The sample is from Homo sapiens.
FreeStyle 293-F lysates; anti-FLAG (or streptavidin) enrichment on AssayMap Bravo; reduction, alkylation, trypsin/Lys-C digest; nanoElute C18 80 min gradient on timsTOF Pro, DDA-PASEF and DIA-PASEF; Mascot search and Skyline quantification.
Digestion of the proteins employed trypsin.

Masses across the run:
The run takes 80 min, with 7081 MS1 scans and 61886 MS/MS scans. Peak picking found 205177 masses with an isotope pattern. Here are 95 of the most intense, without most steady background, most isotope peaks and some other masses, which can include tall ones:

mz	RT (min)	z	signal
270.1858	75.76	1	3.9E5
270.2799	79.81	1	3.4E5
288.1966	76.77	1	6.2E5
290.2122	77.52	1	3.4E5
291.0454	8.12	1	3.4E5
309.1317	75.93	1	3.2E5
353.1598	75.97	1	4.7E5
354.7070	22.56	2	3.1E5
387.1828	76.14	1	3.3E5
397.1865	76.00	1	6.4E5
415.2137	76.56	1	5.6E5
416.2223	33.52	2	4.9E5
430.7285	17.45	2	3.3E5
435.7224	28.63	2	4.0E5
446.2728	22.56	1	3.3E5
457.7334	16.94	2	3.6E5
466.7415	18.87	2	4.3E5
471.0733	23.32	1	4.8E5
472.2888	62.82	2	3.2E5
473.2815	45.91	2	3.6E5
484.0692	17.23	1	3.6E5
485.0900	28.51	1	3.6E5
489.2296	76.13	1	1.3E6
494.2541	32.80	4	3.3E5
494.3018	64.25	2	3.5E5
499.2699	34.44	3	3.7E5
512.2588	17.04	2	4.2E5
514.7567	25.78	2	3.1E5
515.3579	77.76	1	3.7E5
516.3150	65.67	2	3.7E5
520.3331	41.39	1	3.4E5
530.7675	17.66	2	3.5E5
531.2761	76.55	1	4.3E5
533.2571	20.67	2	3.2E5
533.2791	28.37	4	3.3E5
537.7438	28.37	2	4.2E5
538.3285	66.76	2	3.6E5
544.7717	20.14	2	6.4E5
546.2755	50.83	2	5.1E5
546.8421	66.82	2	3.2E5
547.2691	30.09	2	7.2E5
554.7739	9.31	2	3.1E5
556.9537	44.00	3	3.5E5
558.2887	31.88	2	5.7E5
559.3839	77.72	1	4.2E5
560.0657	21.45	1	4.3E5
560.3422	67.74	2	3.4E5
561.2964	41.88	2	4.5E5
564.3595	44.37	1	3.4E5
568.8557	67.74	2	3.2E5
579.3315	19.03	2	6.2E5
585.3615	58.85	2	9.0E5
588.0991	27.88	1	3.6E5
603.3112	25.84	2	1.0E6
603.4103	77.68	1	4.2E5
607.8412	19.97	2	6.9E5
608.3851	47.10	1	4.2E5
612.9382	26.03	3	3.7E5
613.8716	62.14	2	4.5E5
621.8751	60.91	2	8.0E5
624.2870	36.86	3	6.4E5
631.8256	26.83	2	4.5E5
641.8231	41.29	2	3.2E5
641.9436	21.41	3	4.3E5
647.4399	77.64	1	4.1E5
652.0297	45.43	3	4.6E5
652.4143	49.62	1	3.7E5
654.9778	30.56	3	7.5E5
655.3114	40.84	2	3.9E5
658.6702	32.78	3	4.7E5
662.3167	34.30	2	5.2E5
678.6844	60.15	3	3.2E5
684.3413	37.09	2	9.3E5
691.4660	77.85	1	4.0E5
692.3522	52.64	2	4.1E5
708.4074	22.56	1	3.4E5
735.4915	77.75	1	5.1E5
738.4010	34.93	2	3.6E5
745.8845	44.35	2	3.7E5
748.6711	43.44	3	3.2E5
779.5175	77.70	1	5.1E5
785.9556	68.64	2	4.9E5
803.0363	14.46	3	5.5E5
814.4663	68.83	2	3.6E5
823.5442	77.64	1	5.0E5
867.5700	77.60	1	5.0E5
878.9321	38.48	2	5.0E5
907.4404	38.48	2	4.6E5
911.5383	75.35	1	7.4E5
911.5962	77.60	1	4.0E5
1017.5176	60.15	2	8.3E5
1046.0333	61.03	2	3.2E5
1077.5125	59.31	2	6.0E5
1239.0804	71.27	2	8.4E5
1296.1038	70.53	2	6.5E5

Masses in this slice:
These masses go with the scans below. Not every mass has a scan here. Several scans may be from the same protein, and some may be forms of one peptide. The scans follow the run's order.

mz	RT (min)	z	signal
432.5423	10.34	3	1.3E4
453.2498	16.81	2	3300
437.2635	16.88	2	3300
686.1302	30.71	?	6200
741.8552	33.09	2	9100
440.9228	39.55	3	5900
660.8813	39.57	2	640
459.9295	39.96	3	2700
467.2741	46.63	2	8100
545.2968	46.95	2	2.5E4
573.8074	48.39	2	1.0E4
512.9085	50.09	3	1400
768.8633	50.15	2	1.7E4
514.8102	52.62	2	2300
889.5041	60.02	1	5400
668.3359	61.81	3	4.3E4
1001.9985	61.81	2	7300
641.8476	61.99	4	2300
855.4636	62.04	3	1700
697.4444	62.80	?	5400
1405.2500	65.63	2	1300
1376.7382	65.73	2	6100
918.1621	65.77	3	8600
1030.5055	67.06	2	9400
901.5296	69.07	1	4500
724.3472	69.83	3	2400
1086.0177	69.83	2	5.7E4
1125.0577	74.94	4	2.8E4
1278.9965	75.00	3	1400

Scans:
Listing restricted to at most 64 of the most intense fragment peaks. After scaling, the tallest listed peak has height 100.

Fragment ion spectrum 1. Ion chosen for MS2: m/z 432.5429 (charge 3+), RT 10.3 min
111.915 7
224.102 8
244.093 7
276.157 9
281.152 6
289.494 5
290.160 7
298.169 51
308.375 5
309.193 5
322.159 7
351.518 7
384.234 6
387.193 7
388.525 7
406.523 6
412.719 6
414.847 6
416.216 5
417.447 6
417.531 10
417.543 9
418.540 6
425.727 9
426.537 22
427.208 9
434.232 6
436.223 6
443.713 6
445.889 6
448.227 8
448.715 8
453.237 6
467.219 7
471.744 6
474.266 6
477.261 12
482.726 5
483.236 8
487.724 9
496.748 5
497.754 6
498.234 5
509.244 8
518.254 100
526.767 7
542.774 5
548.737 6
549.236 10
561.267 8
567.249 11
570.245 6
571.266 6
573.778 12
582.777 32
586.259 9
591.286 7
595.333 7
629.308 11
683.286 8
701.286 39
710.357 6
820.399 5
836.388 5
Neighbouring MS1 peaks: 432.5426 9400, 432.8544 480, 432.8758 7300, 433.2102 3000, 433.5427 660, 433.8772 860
Top hit: none found

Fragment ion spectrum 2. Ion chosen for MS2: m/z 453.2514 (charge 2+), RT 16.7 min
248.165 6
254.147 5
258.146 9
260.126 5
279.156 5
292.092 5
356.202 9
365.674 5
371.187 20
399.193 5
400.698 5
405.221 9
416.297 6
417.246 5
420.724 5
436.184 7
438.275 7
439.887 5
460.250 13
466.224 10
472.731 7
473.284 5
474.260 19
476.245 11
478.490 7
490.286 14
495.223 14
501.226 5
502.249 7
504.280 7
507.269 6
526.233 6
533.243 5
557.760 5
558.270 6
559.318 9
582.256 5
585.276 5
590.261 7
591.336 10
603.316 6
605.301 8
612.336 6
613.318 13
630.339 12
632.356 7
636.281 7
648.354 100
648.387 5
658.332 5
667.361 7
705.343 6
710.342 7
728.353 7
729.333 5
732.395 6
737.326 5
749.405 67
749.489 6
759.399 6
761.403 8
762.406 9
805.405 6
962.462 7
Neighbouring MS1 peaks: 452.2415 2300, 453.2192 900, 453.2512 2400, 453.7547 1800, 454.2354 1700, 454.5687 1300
Top hit: [Carbamidomethyl]-VTGTLETK (80%)
Fragment ions:
| m/z | ion |
|---|---|
| 248.165 | y2 |
| 258.146 | b2 |
| 260.126 | int. TGT |
| 490.286 | y4 |
| 591.336 | y5 |
| 630.339 | y6-H2O |
| 648.354 | y6 |
| 658.332 | b6 |
| 749.405 | y7 |
| 759.399 | b7 |

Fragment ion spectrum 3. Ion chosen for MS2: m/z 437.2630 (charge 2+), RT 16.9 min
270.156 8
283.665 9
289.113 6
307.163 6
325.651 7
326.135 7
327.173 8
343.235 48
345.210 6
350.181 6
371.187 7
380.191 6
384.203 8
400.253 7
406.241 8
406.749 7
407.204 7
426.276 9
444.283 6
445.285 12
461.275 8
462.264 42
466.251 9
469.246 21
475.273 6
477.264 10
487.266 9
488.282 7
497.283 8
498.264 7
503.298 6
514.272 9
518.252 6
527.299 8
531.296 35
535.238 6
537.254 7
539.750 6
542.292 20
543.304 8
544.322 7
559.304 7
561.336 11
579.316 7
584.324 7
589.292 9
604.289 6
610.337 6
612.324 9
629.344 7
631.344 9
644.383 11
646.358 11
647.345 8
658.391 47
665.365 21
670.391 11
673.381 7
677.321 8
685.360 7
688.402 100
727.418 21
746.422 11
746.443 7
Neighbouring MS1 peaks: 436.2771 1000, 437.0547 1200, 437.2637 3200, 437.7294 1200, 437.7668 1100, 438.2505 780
Top hit: [Carbamidomethyl]-KPFTPVK (90%)
Fragment ions:
| m/z | ion |
|---|---|
| 343.235 | y3 |
| 426.276 | y4-H2O |
| 444.283 | y4 |
| 503.298 | a4 |
| 514.272 | b4-NH3 |
| 531.296 | b4 |
| 610.337 | b5-H2O |
| 670.391 | y6-H2O |
| 688.402 | y6 |
| 727.418 | b6 |

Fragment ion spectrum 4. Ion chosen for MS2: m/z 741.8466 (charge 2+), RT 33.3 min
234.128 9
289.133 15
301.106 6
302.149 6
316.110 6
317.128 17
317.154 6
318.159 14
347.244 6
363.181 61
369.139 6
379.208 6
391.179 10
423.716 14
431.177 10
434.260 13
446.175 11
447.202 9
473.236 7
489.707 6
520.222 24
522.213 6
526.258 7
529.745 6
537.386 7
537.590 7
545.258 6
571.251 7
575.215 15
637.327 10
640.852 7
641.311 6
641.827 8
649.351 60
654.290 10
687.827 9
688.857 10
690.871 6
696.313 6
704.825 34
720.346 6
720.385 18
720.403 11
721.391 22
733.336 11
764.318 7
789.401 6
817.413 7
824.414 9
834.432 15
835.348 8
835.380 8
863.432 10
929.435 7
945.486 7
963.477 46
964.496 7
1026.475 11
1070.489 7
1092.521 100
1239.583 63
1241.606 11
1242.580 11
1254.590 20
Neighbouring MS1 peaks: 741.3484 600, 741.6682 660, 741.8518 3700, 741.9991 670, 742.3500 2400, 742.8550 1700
Top hit: [Carbamidomethyl]-WFEENASQSTVK (90%)
Fragment ions:
| m/z | ion |
|---|---|
| 363.181 | a2 |
| 391.179 | b2 |
| 434.260 | y4 |
| 473.236 | y9-H2O^2 |
| 520.222 | b3 |
| 649.351 | y6 |
| 720.385 | y7 |
| 733.336 | precursor-NH3^2 |
| 817.413 | y8-NH3 |
| 834.432 | y8 |
| 963.477 | y9 |
| 1092.521 | y10 |
| 1239.583 | y11 |

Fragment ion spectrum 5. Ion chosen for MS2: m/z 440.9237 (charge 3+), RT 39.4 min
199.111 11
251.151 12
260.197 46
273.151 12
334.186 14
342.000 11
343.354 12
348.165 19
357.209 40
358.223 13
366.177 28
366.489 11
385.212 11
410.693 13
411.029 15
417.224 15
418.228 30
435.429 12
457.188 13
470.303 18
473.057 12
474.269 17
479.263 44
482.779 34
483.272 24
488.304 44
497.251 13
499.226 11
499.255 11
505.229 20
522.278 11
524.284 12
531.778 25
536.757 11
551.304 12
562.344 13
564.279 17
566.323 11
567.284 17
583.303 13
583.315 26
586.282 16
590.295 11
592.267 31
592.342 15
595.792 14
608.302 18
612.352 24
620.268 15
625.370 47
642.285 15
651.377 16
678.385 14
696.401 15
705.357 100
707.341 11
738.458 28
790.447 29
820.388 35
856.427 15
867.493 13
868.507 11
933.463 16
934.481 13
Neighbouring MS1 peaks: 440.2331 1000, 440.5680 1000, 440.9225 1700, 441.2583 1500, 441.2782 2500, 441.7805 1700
Top hit: KLDPELHLDIK (99%)
Fragment ions:
| m/z | ion |
|---|---|
| 260.197 | y2 |
| 357.209 | b3 |
| 366.177 | int. HLD |
| 417.224 | b7^2 |
| 470.303 | y4-H2O |
| 474.269 | y8-NH3^2 |
| 479.263 | int. LHLD |
| 482.779 | y8^2 |
| 488.304 | y4 |
| 522.278 | b9-H2O^2 |
| 531.778 | y9-NH3^2 |
| 583.303 | b5 |
| 625.370 | y5 |
| 678.385 | b6-H2O |
| 696.401 | b6 |
| 705.357 | int. PELHLD |
| 738.458 | y6 |
| 867.493 | y7 |

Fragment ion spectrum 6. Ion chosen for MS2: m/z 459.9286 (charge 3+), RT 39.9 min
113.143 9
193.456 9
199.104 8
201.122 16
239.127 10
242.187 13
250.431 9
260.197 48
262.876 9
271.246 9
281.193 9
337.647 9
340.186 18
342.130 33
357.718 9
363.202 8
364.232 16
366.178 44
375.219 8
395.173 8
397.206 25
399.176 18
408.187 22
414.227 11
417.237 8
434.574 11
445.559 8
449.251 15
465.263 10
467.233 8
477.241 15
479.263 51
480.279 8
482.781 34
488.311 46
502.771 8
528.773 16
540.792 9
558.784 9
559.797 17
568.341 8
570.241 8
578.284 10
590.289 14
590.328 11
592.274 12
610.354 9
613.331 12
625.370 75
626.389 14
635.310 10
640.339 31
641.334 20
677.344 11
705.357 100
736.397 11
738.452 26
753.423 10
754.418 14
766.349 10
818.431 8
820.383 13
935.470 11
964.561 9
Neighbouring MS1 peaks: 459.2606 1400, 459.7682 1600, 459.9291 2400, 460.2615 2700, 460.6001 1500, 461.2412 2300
Compared with scan 5, this peptide measures about 57.01 Da heavier. Recurring here: scan 5's y2, y4, y5, y6 and y8^2. Moved by the same mass: scan 5's b6 to 753.423.
Top hit: [Carbamidomethyl]-KLDPELHLDIK (70%)
Fragment ions:
| m/z | ion |
|---|---|
| 199.104 | b3-NH3^2 |
| 242.187 | y2-H2O |
| 260.197 | y2 |
| 281.193 | b2-H2O |
| 340.186 | int. PEL |
| 342.130 | int. DPE |
| 366.178 | int. HLD |
| 375.219 | y3 |
| 397.206 | b3-NH3 |
| 479.263 | int. LHLD |
| 482.781 | y8^2 |
| 488.311 | y4 |
| 559.797 | b9^2 |
| 590.328 | int. PELHL |
| 625.370 | y5 |
| 640.339 | b5 |
| 705.357 | int. PELHLD |
| 736.397 | b6-NH3 |
| 738.452 | y6 |
| 753.423 | b6 |
| 964.561 | y8 |

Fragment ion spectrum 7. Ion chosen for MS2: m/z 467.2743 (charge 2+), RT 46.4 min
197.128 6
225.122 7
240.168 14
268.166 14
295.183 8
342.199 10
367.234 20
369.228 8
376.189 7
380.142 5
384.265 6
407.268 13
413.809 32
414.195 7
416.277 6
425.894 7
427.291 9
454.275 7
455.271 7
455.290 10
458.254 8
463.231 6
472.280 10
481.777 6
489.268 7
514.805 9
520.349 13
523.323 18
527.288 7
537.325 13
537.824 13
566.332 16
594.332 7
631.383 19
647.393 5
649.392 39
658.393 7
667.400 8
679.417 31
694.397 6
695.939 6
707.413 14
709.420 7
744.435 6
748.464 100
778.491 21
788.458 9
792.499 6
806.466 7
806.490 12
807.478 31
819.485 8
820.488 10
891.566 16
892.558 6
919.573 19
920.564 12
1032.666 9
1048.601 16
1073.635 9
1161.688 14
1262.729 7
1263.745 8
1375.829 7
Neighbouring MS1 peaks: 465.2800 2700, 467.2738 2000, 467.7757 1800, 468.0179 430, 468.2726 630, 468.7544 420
Top hit: none found

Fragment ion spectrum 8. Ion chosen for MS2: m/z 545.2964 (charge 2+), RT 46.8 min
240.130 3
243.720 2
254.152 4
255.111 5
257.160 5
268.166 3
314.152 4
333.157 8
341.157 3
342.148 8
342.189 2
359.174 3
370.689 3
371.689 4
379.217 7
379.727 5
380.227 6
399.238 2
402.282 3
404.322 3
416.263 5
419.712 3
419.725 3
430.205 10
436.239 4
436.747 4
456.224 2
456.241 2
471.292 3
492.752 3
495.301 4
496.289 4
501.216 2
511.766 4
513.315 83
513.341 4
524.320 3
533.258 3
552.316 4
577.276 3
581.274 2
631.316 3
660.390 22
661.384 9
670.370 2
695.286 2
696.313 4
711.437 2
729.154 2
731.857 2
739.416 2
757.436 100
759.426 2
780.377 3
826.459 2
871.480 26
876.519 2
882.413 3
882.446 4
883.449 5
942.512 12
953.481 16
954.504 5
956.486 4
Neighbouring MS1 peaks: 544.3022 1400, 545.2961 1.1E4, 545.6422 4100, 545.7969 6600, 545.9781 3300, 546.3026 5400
Top hit: FANPFPAAVR (99%)
Fragment ions:
| m/z | ion |
|---|---|
| 257.160 | y5^2 |
| 333.157 | b3 |
| 359.174 | int. NPF |
| 379.217 | y7^2 |
| 399.238 | y4-NH3 |
| 416.263 | y4 |
| 430.205 | b4 |
| 436.239 | y8^2 |
| 456.224 | int. NPFP |
| 496.289 | y5-NH3 |
| 513.315 | y5 |
| 577.276 | b5 |
| 660.390 | y6 |
| 757.436 | y7 |
| 871.480 | y8 |
| 942.512 | y9 |

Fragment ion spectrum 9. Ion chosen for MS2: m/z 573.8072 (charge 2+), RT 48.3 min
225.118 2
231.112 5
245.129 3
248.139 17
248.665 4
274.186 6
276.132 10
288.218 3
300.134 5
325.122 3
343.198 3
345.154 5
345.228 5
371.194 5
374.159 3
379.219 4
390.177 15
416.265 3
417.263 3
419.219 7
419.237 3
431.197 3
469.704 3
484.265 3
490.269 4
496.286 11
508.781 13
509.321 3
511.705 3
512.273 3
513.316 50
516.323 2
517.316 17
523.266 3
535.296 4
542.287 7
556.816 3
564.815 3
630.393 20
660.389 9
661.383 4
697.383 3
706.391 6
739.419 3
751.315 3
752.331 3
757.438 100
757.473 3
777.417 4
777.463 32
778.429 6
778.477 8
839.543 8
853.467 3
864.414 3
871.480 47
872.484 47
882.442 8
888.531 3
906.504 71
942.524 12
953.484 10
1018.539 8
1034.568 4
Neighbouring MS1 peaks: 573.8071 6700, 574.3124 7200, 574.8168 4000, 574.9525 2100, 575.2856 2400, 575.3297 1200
Relative to scan 8, the neutral mass is about 57.02 Da heavier. The peaks in common include scan 8's y4, y5, y6, y7, y7^2, y8 and y9. Moved by the same mass: that scan's b3 to 390.177.
Top hit: [Carbamidomethyl]-FANPFPAAVR (85%)
Fragment ions:
| m/z | ion |
|---|---|
| 245.129 | int. PF |
| 248.139 | a2 |
| 274.186 | y2 |
| 276.132 | b2 |
| 345.228 | y3 |
| 379.219 | y7^2 |
| 390.177 | b3 |
| 416.265 | y4 |
| 496.286 | y5-NH3 |
| 513.316 | y5 |
| 660.389 | y6 |
| 757.438 | y7 |
| 871.480 | y8 |
| 872.484 | y8 M+1 |
| 942.524 | y9 |

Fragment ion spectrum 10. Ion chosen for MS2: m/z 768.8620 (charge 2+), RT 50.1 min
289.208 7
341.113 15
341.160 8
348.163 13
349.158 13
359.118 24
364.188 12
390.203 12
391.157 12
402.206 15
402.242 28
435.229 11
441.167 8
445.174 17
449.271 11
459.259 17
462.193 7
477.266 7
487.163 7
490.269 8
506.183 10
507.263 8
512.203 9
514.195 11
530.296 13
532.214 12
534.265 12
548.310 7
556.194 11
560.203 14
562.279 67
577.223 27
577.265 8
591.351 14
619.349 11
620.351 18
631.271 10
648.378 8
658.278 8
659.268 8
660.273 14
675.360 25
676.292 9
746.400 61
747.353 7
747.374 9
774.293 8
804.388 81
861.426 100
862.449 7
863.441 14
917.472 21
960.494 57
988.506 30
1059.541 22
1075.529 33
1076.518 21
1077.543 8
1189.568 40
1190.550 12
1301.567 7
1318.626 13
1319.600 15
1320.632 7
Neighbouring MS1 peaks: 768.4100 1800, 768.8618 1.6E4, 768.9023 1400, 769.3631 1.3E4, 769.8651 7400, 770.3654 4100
Top hit: AFENDVDALC[Carbamidomethyl]NLR (99%)
Fragment ions:
| m/z | ion |
|---|---|
| 359.118 | int. END |
| 402.242 | y3 |
| 445.174 | b4-NH3 |
| 462.193 | b4 |
| 560.203 | b5-NH3 |
| 562.279 | y4 |
| 577.223 | b5 |
| 658.278 | b6-H2O |
| 659.268 | b6-NH3 |
| 675.360 | y5 |
| 676.292 | b6 |
| 746.400 | y6 |
| 774.293 | b7-NH3 |
| 861.426 | y7 |
| 960.494 | y8 |
| 1075.529 | y9 |
| 1189.568 | y10 |
| 1301.567 | y11-NH3 |
| 1318.626 | y11 |

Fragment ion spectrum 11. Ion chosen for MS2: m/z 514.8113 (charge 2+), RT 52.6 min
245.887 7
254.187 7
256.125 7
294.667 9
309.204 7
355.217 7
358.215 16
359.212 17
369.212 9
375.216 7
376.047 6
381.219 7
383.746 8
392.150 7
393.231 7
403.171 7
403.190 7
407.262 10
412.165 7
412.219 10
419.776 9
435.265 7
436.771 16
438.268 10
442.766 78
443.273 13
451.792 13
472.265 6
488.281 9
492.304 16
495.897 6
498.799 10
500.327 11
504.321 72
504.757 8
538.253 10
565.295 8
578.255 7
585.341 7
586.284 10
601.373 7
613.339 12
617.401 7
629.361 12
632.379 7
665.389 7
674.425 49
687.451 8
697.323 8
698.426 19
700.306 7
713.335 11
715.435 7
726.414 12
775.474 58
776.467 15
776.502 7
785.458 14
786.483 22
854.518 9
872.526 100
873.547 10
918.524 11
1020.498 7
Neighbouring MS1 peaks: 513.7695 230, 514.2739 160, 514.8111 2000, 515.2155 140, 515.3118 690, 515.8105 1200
Top hit: [Carbamidomethyl]-VPTGLPFIK (90%)
Fragment ions:
| m/z | ion |
|---|---|
| 309.204 | y5^2 |
| 358.215 | int. LPF |
| 369.212 | int. PTGL |
| 407.262 | y3 |
| 412.219 | b4 |
| 436.771 | y8^2 |
| 504.321 | y4 |
| 613.339 | int. PTGLPF |
| 617.401 | y5 |
| 674.425 | y6 |
| 775.474 | y7 |
| 854.518 | y8-H2O |
| 872.526 | y8 |

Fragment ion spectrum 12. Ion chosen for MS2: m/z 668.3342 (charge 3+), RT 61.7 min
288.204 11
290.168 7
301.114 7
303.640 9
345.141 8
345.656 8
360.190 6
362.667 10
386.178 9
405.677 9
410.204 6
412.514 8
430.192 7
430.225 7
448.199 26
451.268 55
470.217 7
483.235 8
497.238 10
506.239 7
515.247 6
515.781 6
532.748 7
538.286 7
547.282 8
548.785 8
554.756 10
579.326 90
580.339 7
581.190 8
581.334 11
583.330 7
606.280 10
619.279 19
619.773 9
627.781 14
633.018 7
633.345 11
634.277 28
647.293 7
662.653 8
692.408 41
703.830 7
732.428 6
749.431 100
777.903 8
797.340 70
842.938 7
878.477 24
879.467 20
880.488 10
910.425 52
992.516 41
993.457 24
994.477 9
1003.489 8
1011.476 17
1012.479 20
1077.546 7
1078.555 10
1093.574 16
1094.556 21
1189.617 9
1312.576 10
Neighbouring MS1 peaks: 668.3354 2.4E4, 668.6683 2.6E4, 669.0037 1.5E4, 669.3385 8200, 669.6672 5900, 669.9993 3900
Top hit: HFYWYLTNEGIQYLR (99%)
Fragment ions:
| m/z | ion |
|---|---|
| 288.204 | y2 |
| 290.168 | y4^2 |
| 301.114 | int. NEG |
| 345.141 | int. TNE |
| 430.192 | b3-H2O |
| 448.199 | b3 |
| 451.268 | y3 |
| 497.238 | b7-H2O^2 |
| 506.239 | b7^2 |
| 538.286 | y9-H2O^2 |
| 547.282 | y9^2 |
| 554.756 | b8-NH3^2 |
| 579.326 | y4 |
| 606.280 | a4 |
| 619.279 | b9-NH3^2 |
| 627.781 | b9^2 |
| 634.277 | b4 |
| 647.293 | b10-H2O^2 |
| 662.653 | precursor-NH3^3 |
| 692.408 | y5 |
| 703.830 | b11-H2O^2 |
| 749.431 | y6 |
| 797.340 | b5 |
| 878.477 | y7 |
| 910.425 | b6 |
| 992.516 | y8 |
| 993.457 | b7-H2O |
| 1011.476 | b7 |
| 1012.479 | b7 M+1 |
| 1093.574 | y9 |
| 1189.617 | y10-NH3 |

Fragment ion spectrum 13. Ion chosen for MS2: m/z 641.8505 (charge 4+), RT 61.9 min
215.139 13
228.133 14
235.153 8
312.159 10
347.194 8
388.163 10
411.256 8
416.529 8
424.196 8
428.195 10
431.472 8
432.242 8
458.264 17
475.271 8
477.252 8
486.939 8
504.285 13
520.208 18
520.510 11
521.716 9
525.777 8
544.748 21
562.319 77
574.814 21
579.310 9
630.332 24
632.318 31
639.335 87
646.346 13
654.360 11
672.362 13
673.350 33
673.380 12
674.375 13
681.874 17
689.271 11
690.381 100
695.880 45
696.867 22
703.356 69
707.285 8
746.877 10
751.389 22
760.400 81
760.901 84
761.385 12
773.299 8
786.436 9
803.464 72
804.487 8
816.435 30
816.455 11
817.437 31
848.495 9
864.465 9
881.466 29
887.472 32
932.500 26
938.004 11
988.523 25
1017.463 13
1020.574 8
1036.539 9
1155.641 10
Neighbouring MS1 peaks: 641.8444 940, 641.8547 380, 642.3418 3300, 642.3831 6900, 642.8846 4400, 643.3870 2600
Top hit: EVTQLRHGVQELEIELQSQLSK (90%)
Fragment ions:
| m/z | ion |
|---|---|
| 228.133 | int. VQ |
| 312.159 | b3-H2O |
| 458.264 | y4-NH3 |
| 562.319 | y5 |
| 574.814 | b10^2 |
| 579.310 | y10-NH3^2 |
| 630.332 | b11-H2O^2 |
| 639.335 | b11^2 |
| 672.362 | y6-H2O |
| 673.350 | y6-NH3 |
| 690.381 | y6 |
| 695.880 | b12^2 |
| 751.389 | b13-H2O^2 |
| 760.400 | b13^2 |
| 760.901 | b13^2 M+1 |
| 786.436 | y7-NH3 |
| 803.464 | y7 |
| 864.465 | b7 |
| 881.466 | b15^2 |
| 932.500 | y8 |
| 938.004 | b16^2 |
| 988.523 | y17-H2O^2 |
| 1020.574 | b9 |
| 1036.539 | b18-H2O^2 |

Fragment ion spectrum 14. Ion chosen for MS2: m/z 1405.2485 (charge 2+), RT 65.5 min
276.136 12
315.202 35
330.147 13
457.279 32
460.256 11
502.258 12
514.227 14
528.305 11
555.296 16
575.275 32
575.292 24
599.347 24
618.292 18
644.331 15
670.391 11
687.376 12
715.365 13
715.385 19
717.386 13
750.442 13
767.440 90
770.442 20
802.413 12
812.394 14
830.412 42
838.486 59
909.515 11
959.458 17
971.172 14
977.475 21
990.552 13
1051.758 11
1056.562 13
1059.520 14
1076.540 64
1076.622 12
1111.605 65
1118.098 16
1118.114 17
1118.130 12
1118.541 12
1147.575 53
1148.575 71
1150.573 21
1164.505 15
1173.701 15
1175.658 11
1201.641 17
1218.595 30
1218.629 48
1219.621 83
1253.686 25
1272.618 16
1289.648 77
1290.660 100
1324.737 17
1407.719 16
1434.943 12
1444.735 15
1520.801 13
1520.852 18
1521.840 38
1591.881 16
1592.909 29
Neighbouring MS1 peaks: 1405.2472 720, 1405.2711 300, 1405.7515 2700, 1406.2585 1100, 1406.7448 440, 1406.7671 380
Top hit: [Carbamidomethyl]-AFLADPSAFVAAAPVAAATTAAPAAAAAPAK (65%)
Fragment ions:
| m/z | ion |
|---|---|
| 276.136 | b2 |
| 315.202 | y3 |
| 457.279 | y5 |
| 460.256 | b4 |
| 528.305 | y6 |
| 575.275 | b5 |
| 599.347 | y7 |
| 670.391 | y8 |
| 767.440 | y9 |
| 802.413 | a8 |
| 812.394 | b8-H2O |
| 830.412 | b8 |
| 838.486 | y10 |
| 909.515 | y11 |
| 959.458 | b9-H2O |
| 977.475 | b9 |
| 990.552 | y23^2 |
| 1076.540 | b10 |
| 1111.605 | y13 |
| 1118.114 | y26^2 |
| 1147.575 | b11 |
| 1148.575 | b11 M+1 |
| 1218.629 | b12 |
| 1253.686 | y15 |
| 1289.648 | b13 |
| 1290.660 | b13 M+1 |
| 1324.737 | y16 |
| 1520.852 | y18 |
| 1591.881 | y19 |

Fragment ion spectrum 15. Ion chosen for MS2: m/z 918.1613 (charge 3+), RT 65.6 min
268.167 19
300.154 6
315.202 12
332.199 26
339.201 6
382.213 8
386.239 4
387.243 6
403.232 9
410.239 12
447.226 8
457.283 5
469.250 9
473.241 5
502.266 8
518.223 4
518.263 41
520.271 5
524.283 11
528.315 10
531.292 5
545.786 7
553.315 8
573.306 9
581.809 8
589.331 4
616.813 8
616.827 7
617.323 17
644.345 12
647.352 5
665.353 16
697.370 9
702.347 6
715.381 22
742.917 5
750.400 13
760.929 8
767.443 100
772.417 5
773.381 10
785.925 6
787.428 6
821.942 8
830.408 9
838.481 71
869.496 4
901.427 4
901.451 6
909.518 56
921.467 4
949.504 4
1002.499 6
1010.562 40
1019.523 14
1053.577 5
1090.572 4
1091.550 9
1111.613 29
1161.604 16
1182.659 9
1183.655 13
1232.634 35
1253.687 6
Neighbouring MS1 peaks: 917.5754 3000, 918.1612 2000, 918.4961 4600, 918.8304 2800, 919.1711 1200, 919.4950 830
Top hit: AFLADPSAFVAAAPVAAATTAAPAAAAAPAK (99%)
Fragment ions:
| m/z | ion |
|---|---|
| 268.167 | int. APV |
| 300.154 | int. LAD |
| 315.202 | y3 |
| 332.199 | b3 |
| 339.201 | int. AAPV |
| 386.239 | y4 |
| 403.232 | b4 |
| 410.239 | int. PVAAA |
| 447.226 | int. FLAD |
| 457.283 | y5 |
| 502.266 | int. PSAFV |
| 518.263 | b5 |
| 528.315 | y6 |
| 573.306 | int. PSAFVA |
| 702.347 | b7 |
| 760.929 | y18^2 |
| 767.443 | y9 |
| 773.381 | b8 |
| 838.481 | y10 |
| 909.518 | y11 |
| 1010.562 | y12 |
| 1019.523 | b10 |
| 1090.572 | b11 |
| 1111.613 | y13 |
| 1161.604 | b12 |
| 1182.659 | y14 |
| 1183.655 | y14 M+1 |
| 1232.634 | b13 |
| 1253.687 | y15 |

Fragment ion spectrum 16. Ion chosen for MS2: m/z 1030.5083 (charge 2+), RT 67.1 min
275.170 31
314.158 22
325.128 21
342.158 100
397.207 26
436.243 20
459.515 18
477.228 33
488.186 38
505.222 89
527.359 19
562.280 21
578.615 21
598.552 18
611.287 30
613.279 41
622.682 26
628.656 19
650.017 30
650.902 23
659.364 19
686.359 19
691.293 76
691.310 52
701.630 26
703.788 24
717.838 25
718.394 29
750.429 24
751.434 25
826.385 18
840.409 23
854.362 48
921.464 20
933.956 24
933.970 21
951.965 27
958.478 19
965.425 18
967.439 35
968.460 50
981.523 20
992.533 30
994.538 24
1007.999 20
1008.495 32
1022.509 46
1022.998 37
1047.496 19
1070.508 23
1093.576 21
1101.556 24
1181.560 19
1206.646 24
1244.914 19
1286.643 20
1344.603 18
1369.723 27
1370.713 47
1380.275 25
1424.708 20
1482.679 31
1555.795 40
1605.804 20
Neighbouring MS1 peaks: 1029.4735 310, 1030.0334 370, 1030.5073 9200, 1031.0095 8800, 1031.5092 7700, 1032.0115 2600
Top hit: [Carbamidomethyl]-HFYWYLTNEGIQYLR (20%); or H[Carbamidomethyl]FYWYLTNEGIQYLR (15%)
The site of the modification is ambiguous.
Fragment ions under the best match:
| m/z | ion |
|---|---|
| 314.158 | a2 |
| 342.158 | b2 |
| 477.228 | a3 |
| 505.222 | b3 |
| 691.293 | b4 |
| 854.362 | b5 |
| 967.439 | b6 |
| 992.533 | y8 |
| 1093.576 | y9 |
| 1206.646 | y10 |
| 1369.723 | y11 |
| 1555.795 | y12 |

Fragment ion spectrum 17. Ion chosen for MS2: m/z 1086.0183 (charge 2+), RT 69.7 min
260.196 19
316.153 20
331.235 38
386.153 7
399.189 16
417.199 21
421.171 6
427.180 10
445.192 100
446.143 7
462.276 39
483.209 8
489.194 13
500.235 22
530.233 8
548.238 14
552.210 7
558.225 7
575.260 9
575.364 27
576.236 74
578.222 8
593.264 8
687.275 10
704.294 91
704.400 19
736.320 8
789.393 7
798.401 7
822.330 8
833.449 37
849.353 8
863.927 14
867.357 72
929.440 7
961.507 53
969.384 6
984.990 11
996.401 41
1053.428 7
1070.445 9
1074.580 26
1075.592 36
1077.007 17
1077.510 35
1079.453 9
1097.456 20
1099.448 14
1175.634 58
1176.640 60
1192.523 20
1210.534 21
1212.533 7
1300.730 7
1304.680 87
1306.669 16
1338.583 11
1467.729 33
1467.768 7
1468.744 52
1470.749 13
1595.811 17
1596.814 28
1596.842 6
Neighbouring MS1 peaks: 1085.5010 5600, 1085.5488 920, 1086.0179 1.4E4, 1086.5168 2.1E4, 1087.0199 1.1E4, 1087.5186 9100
Top hit: SDLEMQYETLQEELMALK (99%)
Fragment ions:
| m/z | ion |
|---|---|
| 260.196 | y2 |
| 316.153 | b3 |
| 331.235 | y3 |
| 417.199 | a4 |
| 421.171 | int. QYE |
| 427.180 | b4-H2O |
| 445.192 | b4 |
| 462.276 | y4 |
| 500.235 | int. LQEE |
| 548.238 | a5 |
| 558.225 | b5-H2O |
| 575.364 | y5 |
| 576.236 | b5 |
| 687.275 | b6-NH3 |
| 704.294 | b6 |
| 704.400 | y6 |
| 789.393 | y13-H2O^2 |
| 798.401 | y13^2 |
| 833.449 | y7 |
| 849.353 | b7-H2O |
| 863.927 | y14^2 |
| 867.357 | b7 |
| 961.507 | y8 |
| 984.990 | y16^2 |
| 996.401 | b8 |
| 1074.580 | y9 |
| 1077.007 | precursor-H2O^2 |
| 1077.510 | precursor-NH3^2 |
| 1079.453 | b9-H2O |
| 1097.456 | b9 |
| 1175.634 | y10 |
| 1176.640 | y10 M+1 |
| 1192.523 | b10-H2O |
| 1210.534 | b10 |
| 1304.680 | y11 |
| 1338.583 | b11 |
| 1467.729 | y12 |
| 1468.744 | y12 M+1 |
| 1595.811 | y13 |
| 1596.814 | y13 M+1 |

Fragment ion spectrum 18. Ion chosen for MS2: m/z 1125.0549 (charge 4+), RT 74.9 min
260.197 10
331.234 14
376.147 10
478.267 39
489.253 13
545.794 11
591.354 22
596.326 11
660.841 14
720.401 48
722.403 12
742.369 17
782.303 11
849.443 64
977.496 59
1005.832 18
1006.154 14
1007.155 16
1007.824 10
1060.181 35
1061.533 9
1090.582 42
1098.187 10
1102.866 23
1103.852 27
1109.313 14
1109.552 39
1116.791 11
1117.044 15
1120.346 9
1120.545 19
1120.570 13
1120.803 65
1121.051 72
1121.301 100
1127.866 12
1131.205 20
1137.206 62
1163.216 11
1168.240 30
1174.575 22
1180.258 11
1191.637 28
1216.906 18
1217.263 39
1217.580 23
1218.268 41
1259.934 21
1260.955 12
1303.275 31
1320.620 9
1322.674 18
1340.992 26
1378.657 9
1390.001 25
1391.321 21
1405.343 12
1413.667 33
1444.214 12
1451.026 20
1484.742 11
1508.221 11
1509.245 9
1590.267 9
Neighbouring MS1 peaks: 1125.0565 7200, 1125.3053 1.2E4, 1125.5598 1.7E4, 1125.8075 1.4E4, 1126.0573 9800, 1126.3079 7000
Top hit: QGVDADINGLRQVLDNLTMEKSDLEMQYETLQEELM[Oxidation]ALK (90%)
Fragment ions:
| m/z | ion |
|---|---|
| 260.197 | y2 |
| 331.234 | y3 |
| 478.267 | y4 |
| 489.253 | y8^2 |
| 545.794 | y9^2 |
| 591.354 | y5 |
| 596.326 | y10^2 |
| 660.841 | y11^2 |
| 720.401 | y6 |
| 742.369 | y12^2 |
| 849.443 | y7 |
| 977.496 | y8 |
| 1090.582 | y9 |
| 1102.866 | b29^3 |
| 1120.545 | precursor-H2O^4 |
| 1120.803 | precursor-NH3^4 |
| 1121.051 | precursor-NH3^4 M+1 |
| 1121.301 | precursor-NH3^4 M+2 |
| 1191.637 | y10 |
| 1216.906 | b32^3 |
| 1259.934 | b33^3 |
| 1451.026 | b38^3 |

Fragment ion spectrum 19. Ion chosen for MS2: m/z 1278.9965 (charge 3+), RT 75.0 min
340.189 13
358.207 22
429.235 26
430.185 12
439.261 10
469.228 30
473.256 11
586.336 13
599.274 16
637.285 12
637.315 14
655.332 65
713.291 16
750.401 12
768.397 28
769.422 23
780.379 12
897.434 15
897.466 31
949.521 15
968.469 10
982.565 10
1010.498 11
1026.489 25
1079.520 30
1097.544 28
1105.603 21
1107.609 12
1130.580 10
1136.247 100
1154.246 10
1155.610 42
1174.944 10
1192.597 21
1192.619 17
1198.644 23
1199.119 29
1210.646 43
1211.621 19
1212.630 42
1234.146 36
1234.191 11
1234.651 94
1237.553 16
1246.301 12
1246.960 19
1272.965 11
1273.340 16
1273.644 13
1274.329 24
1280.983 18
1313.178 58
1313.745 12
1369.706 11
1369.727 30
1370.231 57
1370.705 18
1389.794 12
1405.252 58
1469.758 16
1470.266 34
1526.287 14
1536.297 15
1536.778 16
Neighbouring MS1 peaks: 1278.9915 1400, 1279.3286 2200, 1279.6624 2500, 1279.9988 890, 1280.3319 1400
Top hit: VTLDPELEEALASASDTELYDLAAVLGVHNLLNNPK (90%)
Fragment ions:
| m/z | ion |
|---|---|
| 340.189 | int. PEL |
| 358.207 | y3 |
| 429.235 | b4 |
| 469.228 | int. PELE |
| 637.315 | b6-H2O |
| 655.332 | b6 |
| 750.401 | b7-H2O |
| 897.466 | b8 |
| 949.521 | y8 |
| 982.565 | y18^2 |
| 1026.489 | b9 |
| 1079.520 | b10-H2O |
| 1097.544 | b10 |
| 1105.603 | y10 |
| 1192.619 | b11-H2O |
| 1198.644 | y22^2 |
| 1234.146 | y23^2 |
| 1234.651 | y23^2 M+1 |
| 1272.965 | precursor-H2O^3 |
| 1273.340 | precursor-NH3^3 |
| 1313.178 | y25^2 |
| 1369.727 | y26^2 |
| 1370.231 | y26^2 M+1 |
| 1405.252 | y27^2 |
| 1469.758 | y28^2 |
| 1470.266 | y28^2 M+1 |

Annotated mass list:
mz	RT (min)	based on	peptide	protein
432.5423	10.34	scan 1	unassigned	-
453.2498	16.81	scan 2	[Carbamidomethyl]-VTGTLETK (uncertain)	VDAC2, if the peptide is right
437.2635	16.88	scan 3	[Carbamidomethyl]-KPFTPVK	FARSA
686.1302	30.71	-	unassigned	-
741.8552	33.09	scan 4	[Carbamidomethyl]-WFEENASQSTVK	ILF2
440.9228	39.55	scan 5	KLDPELHLDIK	ILF2
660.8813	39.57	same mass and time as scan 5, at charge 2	KLDPELHLDIK	ILF2
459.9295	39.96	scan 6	[Carbamidomethyl]-KLDPELHLDIK (uncertain)	ILF2, if the peptide is right
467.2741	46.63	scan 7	unassigned	-
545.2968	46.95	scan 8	FANPFPAAVR	PCCB
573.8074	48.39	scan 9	[Carbamidomethyl]-FANPFPAAVR	PCCB
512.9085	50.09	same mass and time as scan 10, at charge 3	AFENDVDALC[Carbamidomethyl]NLR	PCCB
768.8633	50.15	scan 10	AFENDVDALC[Carbamidomethyl]NLR	PCCB
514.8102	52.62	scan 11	[Carbamidomethyl]-VPTGLPFIK	ICMT
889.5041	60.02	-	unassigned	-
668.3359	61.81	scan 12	HFYWYLTNEGIQYLR	RPS10
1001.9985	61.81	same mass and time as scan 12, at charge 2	HFYWYLTNEGIQYLR	RPS10
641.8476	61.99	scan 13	EVTQLRHGVQELEIELQSQLSK	KRT9 (or a close relative), a contaminant
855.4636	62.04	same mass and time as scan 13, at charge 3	EVTQLRHGVQELEIELQSQLSK	KRT9 (or a close relative), a contaminant
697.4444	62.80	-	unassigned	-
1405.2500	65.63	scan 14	[Carbamidomethyl]-AFLADPSAFVAAAPVAAATTAAPAAAAAPAK (uncertain)	RPLP0, if the peptide is right
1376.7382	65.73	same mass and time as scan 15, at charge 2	AFLADPSAFVAAAPVAAATTAAPAAAAAPAK	RPLP0
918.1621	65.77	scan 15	AFLADPSAFVAAAPVAAATTAAPAAAAAPAK	RPLP0
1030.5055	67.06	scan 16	[Carbamidomethyl]-HFYWYLTNEGIQYLR (only a guess)	RPS10, if the peptide is right
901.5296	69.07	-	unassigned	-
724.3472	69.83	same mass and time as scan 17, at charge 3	SDLEMQYETLQEELMALK	KRT9 (or a close relative), a contaminant
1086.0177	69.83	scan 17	SDLEMQYETLQEELMALK	KRT9 (or a close relative), a contaminant
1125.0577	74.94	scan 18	QGVDADINGLRQVLDNLTMEKSDLEMQYETLQEELM[Oxidation]ALK	KRT9 (or a close relative), a contaminant
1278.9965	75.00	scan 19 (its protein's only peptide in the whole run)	VTLDPELEEALASASDTELYDLAAVLGVHNLLNNPK	TMOD2 (rests on one peptide)

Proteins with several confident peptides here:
- Scans 4 and 5: 2 peptides of Interleukin enhancer-binding factor 2 (ILF2, Q12905). These scans cover residues 186-196 and 210-221 of its 390 residues. Scan 6 may belong here too.
- Scans 8, 9 and 10: 2 peptides of Propionyl-CoA carboxylase beta chain, mitochondrial (PCCB, P05166). These scans cover residues 260-272 and 490-499 of its 539 residues.
- Scans 13, 17 and 18: 3 peptides of Keratin, type I cytoskeletal 9 (KRT9, P35527), a common contaminant. These scans cover residues 251-289 and 369-390 of its 623 residues.